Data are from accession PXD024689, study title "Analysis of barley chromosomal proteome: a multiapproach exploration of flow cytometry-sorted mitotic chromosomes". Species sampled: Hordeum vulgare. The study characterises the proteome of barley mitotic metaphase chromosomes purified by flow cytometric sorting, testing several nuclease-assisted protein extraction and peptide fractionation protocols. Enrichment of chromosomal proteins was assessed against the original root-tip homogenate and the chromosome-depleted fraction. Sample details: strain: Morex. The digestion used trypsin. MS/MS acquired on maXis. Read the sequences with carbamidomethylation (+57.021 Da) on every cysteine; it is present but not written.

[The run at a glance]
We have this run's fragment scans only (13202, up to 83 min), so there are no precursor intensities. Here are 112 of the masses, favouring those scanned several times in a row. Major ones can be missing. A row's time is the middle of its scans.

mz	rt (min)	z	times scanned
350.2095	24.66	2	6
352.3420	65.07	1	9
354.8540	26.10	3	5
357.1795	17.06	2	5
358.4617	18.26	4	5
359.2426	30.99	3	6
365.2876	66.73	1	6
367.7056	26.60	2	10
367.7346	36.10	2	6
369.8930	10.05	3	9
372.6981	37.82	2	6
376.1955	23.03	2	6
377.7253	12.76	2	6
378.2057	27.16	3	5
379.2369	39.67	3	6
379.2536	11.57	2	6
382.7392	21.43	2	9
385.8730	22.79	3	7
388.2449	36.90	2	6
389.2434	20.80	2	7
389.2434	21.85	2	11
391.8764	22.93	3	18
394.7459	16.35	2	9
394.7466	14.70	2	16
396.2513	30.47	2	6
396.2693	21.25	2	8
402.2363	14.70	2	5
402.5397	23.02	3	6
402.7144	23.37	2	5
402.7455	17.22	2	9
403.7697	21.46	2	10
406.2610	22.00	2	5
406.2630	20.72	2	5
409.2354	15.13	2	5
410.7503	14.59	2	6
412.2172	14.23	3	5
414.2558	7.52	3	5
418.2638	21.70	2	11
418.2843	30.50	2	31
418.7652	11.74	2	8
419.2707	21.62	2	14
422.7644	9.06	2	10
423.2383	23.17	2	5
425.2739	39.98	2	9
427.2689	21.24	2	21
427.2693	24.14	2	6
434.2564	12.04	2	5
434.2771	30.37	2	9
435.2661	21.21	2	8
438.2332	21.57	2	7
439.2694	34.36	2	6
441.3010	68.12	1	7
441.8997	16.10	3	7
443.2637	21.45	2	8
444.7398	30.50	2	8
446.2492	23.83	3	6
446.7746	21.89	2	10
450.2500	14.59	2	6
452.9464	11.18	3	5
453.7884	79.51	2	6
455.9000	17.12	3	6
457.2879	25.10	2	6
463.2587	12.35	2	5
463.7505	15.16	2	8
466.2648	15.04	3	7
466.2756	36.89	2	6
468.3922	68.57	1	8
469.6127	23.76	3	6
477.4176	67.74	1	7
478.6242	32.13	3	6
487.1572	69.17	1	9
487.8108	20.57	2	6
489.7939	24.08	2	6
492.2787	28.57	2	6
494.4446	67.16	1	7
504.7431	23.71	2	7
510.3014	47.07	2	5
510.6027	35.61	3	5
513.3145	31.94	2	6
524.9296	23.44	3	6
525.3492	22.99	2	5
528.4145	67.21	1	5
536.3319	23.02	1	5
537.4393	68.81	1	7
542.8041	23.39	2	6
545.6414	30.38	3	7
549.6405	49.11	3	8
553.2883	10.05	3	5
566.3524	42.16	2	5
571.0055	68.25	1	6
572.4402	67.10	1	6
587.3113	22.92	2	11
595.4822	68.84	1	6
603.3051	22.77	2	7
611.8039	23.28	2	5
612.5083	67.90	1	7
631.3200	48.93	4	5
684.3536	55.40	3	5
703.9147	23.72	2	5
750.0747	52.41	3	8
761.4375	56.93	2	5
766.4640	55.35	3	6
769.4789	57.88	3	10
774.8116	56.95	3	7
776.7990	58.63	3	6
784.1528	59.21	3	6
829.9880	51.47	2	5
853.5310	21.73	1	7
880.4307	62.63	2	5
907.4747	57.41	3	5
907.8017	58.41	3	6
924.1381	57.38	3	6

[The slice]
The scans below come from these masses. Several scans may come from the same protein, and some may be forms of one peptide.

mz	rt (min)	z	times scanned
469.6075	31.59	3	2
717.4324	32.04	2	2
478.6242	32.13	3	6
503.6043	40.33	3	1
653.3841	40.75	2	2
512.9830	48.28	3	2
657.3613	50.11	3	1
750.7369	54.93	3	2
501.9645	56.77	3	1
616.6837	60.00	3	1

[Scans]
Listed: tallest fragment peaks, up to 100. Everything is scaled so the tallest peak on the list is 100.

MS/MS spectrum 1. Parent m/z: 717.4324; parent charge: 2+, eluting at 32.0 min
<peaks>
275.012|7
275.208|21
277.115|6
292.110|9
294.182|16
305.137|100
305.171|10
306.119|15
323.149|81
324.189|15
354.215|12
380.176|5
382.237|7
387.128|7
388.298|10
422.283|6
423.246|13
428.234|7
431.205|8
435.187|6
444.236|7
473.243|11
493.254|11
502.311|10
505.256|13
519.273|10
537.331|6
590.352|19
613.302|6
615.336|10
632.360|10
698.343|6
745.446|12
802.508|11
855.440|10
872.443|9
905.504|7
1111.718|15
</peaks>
Candidate: HANPVLLVSDIKK
Assignment confidence: 99%
From: Uncharacterized protein (LOC123427074, A0A287EZQ9)
Annotation:
275.208: y2
388.298: y3
590.352: y5
802.508: y7
1111.718: y10
323.149: b3
519.273: b5
632.360: b6
745.446: b7
305.137: b3-H2O
306.119: b3-NH3
615.336: b6-NH3

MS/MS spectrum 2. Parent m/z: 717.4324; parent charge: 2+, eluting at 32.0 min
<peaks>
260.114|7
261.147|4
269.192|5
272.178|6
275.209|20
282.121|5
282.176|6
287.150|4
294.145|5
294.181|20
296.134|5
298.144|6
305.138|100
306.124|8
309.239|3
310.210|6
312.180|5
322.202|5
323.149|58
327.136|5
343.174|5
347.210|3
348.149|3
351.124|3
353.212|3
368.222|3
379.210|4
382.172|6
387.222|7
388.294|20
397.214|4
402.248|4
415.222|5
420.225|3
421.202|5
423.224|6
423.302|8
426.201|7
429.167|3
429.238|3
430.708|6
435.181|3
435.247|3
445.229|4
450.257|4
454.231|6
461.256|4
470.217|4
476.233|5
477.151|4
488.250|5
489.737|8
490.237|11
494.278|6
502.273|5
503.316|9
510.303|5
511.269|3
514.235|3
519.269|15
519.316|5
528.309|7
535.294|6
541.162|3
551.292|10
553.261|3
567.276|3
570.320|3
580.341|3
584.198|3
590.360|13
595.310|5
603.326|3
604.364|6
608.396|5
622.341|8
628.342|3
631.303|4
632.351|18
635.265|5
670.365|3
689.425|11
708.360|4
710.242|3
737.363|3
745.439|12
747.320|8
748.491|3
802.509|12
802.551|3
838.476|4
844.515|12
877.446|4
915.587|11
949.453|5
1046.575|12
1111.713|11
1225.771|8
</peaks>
The same precursor as scan 1 and at about the same time. Shared peaks include scan 1's b5, b6, b7, y2, y3, y5, y7 and y10.
Candidate: HANPVLLVSDIKK
Assignment confidence: 99%
From: Uncharacterized protein (LOC123427074, A0A287EZQ9)
Annotation:
275.209: y2
388.294: y3
503.316: y4
590.360: y5
689.425: y6
802.509: y7
915.587: y8
1111.713: y10
1225.771: y11
323.149: b3
519.269: b5
632.351: b6
745.439: b7
844.515: b8
1046.575: b10
580.341: b11++
604.364: y11-H2O++
305.138: b3-H2O
306.124: b3-NH3
415.222: int LVSD
423.302: int PVLL

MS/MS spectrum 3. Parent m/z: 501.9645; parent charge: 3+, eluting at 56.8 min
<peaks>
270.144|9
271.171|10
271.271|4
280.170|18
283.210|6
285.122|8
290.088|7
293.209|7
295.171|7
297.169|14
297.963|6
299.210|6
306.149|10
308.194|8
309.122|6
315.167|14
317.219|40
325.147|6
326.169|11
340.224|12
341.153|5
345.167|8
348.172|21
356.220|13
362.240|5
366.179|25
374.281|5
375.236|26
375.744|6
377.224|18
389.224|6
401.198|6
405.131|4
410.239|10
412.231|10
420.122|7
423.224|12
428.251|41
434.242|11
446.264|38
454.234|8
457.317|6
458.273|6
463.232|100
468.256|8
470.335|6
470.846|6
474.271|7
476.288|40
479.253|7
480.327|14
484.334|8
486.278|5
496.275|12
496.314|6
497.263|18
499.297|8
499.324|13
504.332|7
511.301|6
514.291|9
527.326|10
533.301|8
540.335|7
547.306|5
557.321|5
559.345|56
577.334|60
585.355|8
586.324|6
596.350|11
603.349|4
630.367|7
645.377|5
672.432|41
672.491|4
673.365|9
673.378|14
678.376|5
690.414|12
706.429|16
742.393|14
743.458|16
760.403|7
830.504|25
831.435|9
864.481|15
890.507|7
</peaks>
Candidate: LVSQVISSLTTSLR
Assignment confidence: 98%
From: a variant or close relative of Tubulin alpha-2 chain (TUBA2, Q96460)
Annotation:
375.236: y3
476.288: y4
577.334: y5
690.414: y6
389.224: y7++
864.481: y8
428.251: b4
527.326: b5
271.171: y2-NH3
458.273: y4-H2O
673.378: y6-NH3
410.239: b4-H2O
499.324: a5
315.167: int VSQ
Likely co-fragmented peptide: HVEPPLSALLELGK (3+, m/z 501.62): y3 317.219, b3 366.179, y4 446.264, b4 463.232, y5 559.345, y6 672.432, b6 673.365, b7 760.403, y8 830.504, b8 831.435

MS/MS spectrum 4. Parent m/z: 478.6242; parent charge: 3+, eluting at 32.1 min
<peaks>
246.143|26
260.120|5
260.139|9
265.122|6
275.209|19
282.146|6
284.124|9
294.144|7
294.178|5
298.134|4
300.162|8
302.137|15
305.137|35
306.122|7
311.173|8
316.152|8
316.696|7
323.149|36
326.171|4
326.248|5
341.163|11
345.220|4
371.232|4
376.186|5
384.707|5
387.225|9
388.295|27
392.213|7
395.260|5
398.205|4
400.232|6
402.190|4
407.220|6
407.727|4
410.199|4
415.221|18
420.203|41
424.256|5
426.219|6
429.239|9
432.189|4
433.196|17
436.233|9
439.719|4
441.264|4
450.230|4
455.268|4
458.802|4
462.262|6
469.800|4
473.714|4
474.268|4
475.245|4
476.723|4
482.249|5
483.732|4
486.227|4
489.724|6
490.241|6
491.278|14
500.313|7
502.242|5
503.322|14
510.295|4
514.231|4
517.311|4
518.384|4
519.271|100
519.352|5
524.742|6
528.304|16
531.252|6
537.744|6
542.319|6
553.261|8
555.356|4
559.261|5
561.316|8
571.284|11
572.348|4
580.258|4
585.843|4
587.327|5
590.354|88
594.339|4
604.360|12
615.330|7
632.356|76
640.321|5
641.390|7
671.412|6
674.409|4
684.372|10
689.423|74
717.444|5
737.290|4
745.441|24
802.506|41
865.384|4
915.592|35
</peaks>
The same neutral mass as scan 1, in a different charge state and at about the same time. Recurring here: that scan's b3, b5, b6, b7, y2, y3, y5 and y7.
Candidate: HANPVLLVSDIKK
Assignment confidence: 99%
From: Uncharacterized protein (LOC123427074, A0A287EZQ9)
Annotation:
275.209: y2
388.295: y3
503.322: y4
590.354: y5
689.423: y6
802.506: y7
915.592: y8
323.149: b3
420.203: b4
519.271: b5
260.139: b5++
632.356: b6
745.441: b7
572.348: y5-H2O
671.412: y6-H2O
305.137: b3-H2O
306.122: b3-NH3
402.190: b4-H2O
502.242: b5-NH3
615.330: b6-NH3
491.278: a5
604.360: a6
717.444: a7
284.124: int VSD-H2O
302.137: int VSD
311.173: int NPV
316.152: int SDI
326.248: int VLL
415.221: int LVSD
424.256: int NPVL

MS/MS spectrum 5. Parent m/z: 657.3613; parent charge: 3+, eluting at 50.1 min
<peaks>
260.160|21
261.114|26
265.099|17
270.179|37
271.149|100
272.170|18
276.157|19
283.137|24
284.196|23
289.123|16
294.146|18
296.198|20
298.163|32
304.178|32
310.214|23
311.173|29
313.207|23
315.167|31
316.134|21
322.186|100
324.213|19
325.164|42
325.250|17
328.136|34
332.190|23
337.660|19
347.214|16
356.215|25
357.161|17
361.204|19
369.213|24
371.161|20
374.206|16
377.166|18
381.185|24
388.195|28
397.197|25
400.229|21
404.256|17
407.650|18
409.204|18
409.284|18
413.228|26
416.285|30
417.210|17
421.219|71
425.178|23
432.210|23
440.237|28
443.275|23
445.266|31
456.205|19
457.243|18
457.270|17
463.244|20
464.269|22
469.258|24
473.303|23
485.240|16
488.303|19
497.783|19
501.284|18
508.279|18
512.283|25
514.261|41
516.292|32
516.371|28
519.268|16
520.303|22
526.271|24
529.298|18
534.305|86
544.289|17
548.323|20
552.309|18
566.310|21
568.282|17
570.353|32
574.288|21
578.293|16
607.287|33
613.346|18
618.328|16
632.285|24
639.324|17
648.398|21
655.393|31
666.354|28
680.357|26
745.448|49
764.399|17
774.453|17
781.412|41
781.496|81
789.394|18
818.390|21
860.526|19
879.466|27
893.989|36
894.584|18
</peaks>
Candidate: no reliable match

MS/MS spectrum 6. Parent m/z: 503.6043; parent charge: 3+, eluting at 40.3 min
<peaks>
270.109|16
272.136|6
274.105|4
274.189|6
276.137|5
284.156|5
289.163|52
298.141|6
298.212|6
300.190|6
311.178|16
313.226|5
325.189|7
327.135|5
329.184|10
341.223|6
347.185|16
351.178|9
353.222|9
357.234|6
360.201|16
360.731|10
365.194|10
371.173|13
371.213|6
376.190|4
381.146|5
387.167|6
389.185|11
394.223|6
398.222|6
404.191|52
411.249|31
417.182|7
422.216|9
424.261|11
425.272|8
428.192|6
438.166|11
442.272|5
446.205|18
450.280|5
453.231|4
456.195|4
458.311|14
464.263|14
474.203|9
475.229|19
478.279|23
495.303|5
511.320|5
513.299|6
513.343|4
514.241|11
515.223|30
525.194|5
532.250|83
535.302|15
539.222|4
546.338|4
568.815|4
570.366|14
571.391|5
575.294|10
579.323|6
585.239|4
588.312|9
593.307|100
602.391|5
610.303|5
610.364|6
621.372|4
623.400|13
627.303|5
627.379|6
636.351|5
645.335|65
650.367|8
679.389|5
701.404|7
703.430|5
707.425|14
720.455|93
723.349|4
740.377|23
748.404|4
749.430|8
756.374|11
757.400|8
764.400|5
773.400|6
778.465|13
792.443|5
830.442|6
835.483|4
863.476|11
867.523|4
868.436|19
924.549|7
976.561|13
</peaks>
Candidate: VSEGPDGFPLVHVR
Assignment confidence: 99%
From: Uncharacterized protein (LOC123427074, A0A287EZQ9)
Annotation:
274.189: y2
411.249: y3
623.400: y5
720.455: y6
360.731: y6++
867.523: y7
924.549: y8
568.815: y10++
394.223: y3-NH3
703.430: y6-NH3
298.141: b3-H2O

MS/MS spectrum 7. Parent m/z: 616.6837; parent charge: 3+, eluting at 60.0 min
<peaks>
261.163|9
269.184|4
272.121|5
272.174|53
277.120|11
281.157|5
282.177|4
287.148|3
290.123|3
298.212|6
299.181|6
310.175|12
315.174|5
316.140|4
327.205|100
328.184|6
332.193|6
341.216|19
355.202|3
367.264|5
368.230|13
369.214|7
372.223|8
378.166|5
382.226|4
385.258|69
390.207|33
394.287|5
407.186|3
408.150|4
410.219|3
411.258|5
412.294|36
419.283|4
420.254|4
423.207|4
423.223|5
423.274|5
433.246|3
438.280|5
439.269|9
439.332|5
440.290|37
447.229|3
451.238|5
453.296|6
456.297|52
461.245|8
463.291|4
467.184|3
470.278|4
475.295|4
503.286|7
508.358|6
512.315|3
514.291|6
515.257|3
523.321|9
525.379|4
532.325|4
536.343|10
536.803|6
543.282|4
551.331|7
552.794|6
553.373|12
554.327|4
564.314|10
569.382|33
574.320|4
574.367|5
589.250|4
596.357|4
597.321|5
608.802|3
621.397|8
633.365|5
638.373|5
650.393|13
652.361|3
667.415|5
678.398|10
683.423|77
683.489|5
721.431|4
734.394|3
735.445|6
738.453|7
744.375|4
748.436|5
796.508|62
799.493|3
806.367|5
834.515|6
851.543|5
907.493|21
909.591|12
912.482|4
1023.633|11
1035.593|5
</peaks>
Candidate: IFEIAPAAKPMFPFLR
Assignment confidence: 30%
Other possibilities: IFEIAPAAKPMFFPLR (prob. 5%)
The peaks leave doubt about the order of one residue pair.
From: Globin domain-containing protein (LOC123416146, A0A8I6X8J4), if the peptide is right
Annotation (first sequence):
532.325: y4
907.493: y7
1035.593: y8
261.163: b2
390.207: b3
503.286: b4
574.320: b5
475.295: a4

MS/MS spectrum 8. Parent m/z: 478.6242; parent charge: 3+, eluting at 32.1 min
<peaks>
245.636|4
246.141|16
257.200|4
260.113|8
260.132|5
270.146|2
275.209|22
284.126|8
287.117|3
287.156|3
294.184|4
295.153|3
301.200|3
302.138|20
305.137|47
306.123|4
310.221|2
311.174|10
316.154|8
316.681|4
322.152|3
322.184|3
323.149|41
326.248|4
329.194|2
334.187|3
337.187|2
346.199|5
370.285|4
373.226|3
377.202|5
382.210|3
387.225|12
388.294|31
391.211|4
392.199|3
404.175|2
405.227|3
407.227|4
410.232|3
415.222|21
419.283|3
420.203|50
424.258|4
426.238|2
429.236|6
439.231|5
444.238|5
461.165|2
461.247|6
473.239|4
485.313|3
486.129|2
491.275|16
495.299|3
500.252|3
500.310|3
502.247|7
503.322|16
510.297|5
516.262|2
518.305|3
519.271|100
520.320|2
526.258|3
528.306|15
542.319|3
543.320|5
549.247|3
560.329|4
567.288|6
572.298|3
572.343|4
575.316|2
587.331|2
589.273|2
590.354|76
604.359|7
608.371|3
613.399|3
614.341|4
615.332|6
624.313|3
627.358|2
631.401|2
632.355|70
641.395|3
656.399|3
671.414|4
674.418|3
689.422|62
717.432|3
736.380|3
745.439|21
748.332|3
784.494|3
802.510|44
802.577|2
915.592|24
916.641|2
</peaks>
The same precursor as scan 4 and at about the same time. Recurring here: scan 4's b7, y2, y3, y4, y5, y6, y7 and y8.
Candidate: HANPVLLVSDIKK
Assignment confidence: 99%
From: Uncharacterized protein (LOC123427074, A0A287EZQ9)
Annotation:
275.209: y2
388.294: y3
503.322: y4
590.354: y5
689.422: y6
802.510: y7
915.592: y8
323.149: b3
420.203: b4
519.271: b5
632.355: b6
316.681: b6++
745.439: b7
373.226: b7++
257.200: y2-H2O
370.285: y3-H2O
485.313: y4-H2O
572.343: y5-H2O
671.414: y6-H2O
784.494: y7-H2O
305.137: b3-H2O
306.123: b3-NH3
502.247: b5-NH3
614.341: b6-H2O
615.332: b6-NH3
295.153: a3
491.275: a5
604.359: a6
717.432: prec++
284.126: int VSD-H2O
302.138: int VSD
311.174: int NPV
316.154: int SDI
326.248: int VLL
382.210: int ANPV
415.222: int LVSD
424.258: int NPVL

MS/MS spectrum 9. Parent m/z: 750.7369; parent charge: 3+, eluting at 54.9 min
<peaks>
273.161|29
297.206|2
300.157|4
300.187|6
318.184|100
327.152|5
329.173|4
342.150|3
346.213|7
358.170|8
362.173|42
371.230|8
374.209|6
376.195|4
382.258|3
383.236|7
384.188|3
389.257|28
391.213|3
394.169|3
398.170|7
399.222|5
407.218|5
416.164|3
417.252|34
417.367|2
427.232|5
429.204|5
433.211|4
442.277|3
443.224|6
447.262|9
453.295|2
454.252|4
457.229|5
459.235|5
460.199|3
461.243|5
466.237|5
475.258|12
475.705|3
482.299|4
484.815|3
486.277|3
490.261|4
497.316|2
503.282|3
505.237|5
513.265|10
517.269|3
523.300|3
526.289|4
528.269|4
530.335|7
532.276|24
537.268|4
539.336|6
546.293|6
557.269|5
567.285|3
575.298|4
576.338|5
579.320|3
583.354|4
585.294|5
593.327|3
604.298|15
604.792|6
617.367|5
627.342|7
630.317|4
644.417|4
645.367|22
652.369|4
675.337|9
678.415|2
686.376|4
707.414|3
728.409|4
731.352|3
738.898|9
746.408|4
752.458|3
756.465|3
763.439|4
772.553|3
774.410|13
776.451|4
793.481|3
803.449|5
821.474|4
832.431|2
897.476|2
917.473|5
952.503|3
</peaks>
Candidate: AVFVDLEPTVIDEVRTGAYR
Assignment confidence: 90%
From: Tubulin alpha-2 chain (TUBA2, Q96460)
Annotation:
466.237: y4
567.285: y5
738.898: y13++
917.473: y16++
318.184: b3
417.252: b4
532.276: b5
645.367: b6
774.410: b7
391.213: y3-H2O
627.342: b6-H2O
389.257: a4
617.367: a6
746.408: a7
346.213: int VFV
362.173: int FVD
457.229: int VDLE
461.243: int VFVD
475.258: int FVDL
526.289: int PTVID

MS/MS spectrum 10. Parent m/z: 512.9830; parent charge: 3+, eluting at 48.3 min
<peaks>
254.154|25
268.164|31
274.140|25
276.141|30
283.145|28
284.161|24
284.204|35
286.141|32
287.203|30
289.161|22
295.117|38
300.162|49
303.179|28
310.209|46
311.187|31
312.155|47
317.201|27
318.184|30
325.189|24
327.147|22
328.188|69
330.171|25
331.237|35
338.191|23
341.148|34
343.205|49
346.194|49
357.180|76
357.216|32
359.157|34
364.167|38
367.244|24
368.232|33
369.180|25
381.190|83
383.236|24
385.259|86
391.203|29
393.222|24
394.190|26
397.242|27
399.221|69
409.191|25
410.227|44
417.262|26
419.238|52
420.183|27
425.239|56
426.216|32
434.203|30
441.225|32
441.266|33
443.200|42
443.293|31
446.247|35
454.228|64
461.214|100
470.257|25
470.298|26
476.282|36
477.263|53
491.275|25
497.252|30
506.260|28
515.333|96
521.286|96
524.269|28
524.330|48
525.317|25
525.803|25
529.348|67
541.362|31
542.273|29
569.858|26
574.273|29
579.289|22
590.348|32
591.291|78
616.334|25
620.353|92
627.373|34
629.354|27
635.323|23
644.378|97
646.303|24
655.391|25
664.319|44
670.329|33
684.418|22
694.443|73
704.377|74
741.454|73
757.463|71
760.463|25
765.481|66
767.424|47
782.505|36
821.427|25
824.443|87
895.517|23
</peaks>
Candidate: AVIDAATIAGLRPLR
Assignment confidence: 90%
From: Uncharacterized protein (LOC123427074, A0A287EZQ9)
Annotation:
385.259: y3
541.362: y4
782.505: y7
569.858: y11++
627.373: y12++
399.221: b4
470.257: b5
368.232: y3-NH3
524.330: y4-NH3
694.443: y6-NH3
765.481: y7-NH3
383.236: y7-NH3++

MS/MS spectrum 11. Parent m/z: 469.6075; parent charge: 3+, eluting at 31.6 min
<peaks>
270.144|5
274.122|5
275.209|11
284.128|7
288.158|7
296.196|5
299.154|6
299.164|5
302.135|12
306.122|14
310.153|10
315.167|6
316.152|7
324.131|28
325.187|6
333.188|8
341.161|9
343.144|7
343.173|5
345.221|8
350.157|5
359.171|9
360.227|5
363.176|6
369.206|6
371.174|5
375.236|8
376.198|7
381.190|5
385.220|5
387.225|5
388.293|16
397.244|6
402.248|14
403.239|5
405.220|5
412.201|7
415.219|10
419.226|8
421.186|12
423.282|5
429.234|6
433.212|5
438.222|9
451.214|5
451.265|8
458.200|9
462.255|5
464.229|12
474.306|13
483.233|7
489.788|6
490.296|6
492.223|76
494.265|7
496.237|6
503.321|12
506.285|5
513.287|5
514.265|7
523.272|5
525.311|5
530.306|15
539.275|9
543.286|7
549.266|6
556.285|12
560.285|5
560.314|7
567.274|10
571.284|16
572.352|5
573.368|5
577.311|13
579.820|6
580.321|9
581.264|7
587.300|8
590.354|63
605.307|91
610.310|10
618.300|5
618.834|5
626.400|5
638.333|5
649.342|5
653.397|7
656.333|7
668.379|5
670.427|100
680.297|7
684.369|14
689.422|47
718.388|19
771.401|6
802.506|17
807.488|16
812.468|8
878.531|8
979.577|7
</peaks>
Candidate: HADPALLVSDLKK
Assignment confidence: 99%
From: a variant or close relative of Uncharacterized protein (LOC123427074, A0A287EZQ9)
Annotation:
275.209: y2
388.293: y3
503.321: y4
590.354: y5
689.422: y6
802.506: y7
324.131: b3
421.186: b4
492.223: b5
605.307: b6
718.388: b7
306.122: b3-H2O
587.300: b6-H2O
464.229: a5
577.311: a6
284.128: int ADP
302.135: int VSD
316.152: int SDL
415.219: int LVSD

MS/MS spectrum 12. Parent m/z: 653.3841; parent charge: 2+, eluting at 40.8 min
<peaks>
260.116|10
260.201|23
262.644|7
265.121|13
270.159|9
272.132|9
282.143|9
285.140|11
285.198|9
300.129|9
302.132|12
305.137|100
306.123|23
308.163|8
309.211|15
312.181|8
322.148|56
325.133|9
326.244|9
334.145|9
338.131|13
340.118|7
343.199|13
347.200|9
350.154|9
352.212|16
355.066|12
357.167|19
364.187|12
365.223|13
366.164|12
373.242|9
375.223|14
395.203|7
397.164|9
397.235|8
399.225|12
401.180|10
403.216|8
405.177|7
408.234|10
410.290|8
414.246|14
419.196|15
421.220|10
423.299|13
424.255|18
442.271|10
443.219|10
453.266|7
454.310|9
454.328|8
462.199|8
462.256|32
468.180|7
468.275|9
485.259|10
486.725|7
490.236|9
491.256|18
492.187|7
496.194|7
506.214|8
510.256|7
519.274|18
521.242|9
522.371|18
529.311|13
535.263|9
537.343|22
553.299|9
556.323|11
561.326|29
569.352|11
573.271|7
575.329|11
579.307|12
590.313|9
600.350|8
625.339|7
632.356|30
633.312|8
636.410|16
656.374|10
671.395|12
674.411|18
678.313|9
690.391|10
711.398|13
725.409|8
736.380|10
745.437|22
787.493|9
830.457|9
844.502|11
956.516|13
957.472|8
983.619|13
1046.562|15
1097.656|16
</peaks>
Against scan 1, this peptide measures about 128.10 Da lighter. Shared peaks include that scan's b5, b6 and b7. Shifted by that mass: that scan's y3 to 260.201 (y2 here), y5 to 462.256 (y4 here), y7 to 674.411 (y6 here), y10 to 983.619 (y9 here).
Candidate: HANPVLLVSDIK
Assignment confidence: 99%
From: Uncharacterized protein (LOC123427074, A0A287EZQ9)
Annotation:
260.201: y2
375.223: y3
462.256: y4
561.326: y5
674.411: y6
787.493: y7
983.619: y9
1097.656: y10
519.274: b5
632.356: b6
745.437: b7
844.502: b8
1046.562: b10
305.137: b3-H2O
306.123: b3-NH3
308.163: b6-NH3++
414.246: b8-NH3++
326.244: int VLL
423.299: int PVLL
424.255: int NPVL

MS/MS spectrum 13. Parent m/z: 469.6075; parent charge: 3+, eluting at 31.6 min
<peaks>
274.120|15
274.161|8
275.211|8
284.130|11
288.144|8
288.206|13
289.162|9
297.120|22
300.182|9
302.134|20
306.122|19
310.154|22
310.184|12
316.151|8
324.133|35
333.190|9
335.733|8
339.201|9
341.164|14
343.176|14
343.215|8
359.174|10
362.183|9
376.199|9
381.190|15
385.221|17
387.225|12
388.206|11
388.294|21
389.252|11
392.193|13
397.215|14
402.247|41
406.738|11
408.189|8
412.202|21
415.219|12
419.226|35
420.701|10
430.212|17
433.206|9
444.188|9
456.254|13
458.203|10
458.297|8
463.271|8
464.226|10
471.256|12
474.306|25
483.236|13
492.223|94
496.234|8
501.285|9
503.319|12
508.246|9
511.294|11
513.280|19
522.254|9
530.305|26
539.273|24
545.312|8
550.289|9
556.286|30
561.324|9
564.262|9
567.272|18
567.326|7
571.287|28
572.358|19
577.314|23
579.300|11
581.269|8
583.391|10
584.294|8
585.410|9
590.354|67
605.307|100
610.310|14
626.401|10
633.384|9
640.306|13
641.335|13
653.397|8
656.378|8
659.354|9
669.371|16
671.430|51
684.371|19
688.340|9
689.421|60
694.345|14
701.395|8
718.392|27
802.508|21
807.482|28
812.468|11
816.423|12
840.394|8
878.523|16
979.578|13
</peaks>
Same precursor as scan 11 and at about the same time. Recurring here: that scan's b6, b7, y2, y3, y4, y5, y6 and y7.
Candidate: HADPALLVSDLKK
Assignment confidence: 99%
From: a variant or close relative of Uncharacterized protein (LOC123427074, A0A287EZQ9)
Annotation:
275.211: y2
388.294: y3
503.319: y4
590.354: y5
689.421: y6
802.508: y7
458.297: y8++
324.133: b3
492.223: b5
605.307: b6
718.392: b7
306.122: b3-H2O
464.226: a5
577.314: a6
302.134: int VSD
316.151: int SDL
415.219: int LVSD

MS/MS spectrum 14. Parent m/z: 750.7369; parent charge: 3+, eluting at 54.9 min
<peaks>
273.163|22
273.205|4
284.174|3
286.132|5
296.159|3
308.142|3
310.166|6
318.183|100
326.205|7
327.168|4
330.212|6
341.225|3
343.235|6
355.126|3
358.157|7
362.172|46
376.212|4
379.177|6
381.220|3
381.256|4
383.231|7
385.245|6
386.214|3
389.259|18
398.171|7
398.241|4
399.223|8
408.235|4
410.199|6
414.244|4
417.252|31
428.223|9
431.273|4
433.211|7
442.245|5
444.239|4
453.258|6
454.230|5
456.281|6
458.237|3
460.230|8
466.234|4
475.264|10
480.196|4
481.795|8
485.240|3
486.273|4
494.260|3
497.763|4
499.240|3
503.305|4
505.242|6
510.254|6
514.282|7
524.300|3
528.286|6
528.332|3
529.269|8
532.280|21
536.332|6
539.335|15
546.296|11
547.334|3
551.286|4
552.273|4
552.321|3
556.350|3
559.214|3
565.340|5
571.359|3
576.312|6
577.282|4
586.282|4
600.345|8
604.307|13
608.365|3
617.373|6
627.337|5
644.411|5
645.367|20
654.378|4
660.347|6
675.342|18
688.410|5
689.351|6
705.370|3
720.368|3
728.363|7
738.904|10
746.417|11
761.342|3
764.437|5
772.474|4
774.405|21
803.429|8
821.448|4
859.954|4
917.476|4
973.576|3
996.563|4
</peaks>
Same precursor as scan 9 and at about the same time. Recurring here: scan 9's b3, b4, b5, b6, b7, y4, y13++ and y16++.
Candidate: AVFVDLEPTVIDEVRTGAYR
Assignment confidence: 90%
From: Tubulin alpha-2 chain (TUBA2, Q96460)
Annotation:
466.234: y4
738.904: y13++
803.429: y14++
859.954: y15++
917.476: y16++
318.183: b3
417.252: b4
532.280: b5
645.367: b6
774.405: b7
705.370: y6-H2O
389.259: a4
617.373: a6
746.417: a7
362.172: int FVD
386.214: int RTGA
486.273: int EVRT

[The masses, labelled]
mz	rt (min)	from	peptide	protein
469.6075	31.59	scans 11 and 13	HADPALLVSDLKK	a variant or close relative of Uncharacterized protein (A0A287EZQ9)
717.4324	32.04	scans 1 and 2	HANPVLLVSDIKK	Uncharacterized protein (A0A287EZQ9)
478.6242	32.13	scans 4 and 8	HANPVLLVSDIKK	Uncharacterized protein (A0A287EZQ9)
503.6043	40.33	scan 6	VSEGPDGFPLVHVR	Uncharacterized protein (A0A287EZQ9)
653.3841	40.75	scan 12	HANPVLLVSDIK	Uncharacterized protein (A0A287EZQ9)
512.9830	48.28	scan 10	AVIDAATIAGLRPLR	Uncharacterized protein (A0A287EZQ9)
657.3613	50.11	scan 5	unassigned	-
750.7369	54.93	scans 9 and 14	AVFVDLEPTVIDEVRTGAYR	TUBA2
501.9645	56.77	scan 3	LVSQVISSLTTSLR	a variant or close relative of TUBA2
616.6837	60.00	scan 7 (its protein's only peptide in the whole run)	IFEIAPAAKPMFPFLR (only a guess)	Globin domain-containing protein (A0A8I6X8J4), if the peptide is right (rests on one peptide)

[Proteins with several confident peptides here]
- Scans 1, 2, 4, 6, 8, 10, 11, 12 and 13: 5 peptides of Uncharacterized protein (LOC123427074, A0A287EZQ9) or of its close relatives.
- Scans 3, 9 and 14: 2 peptides of Tubulin alpha-2 chain (TUBA2, Q96460) or of its close relatives.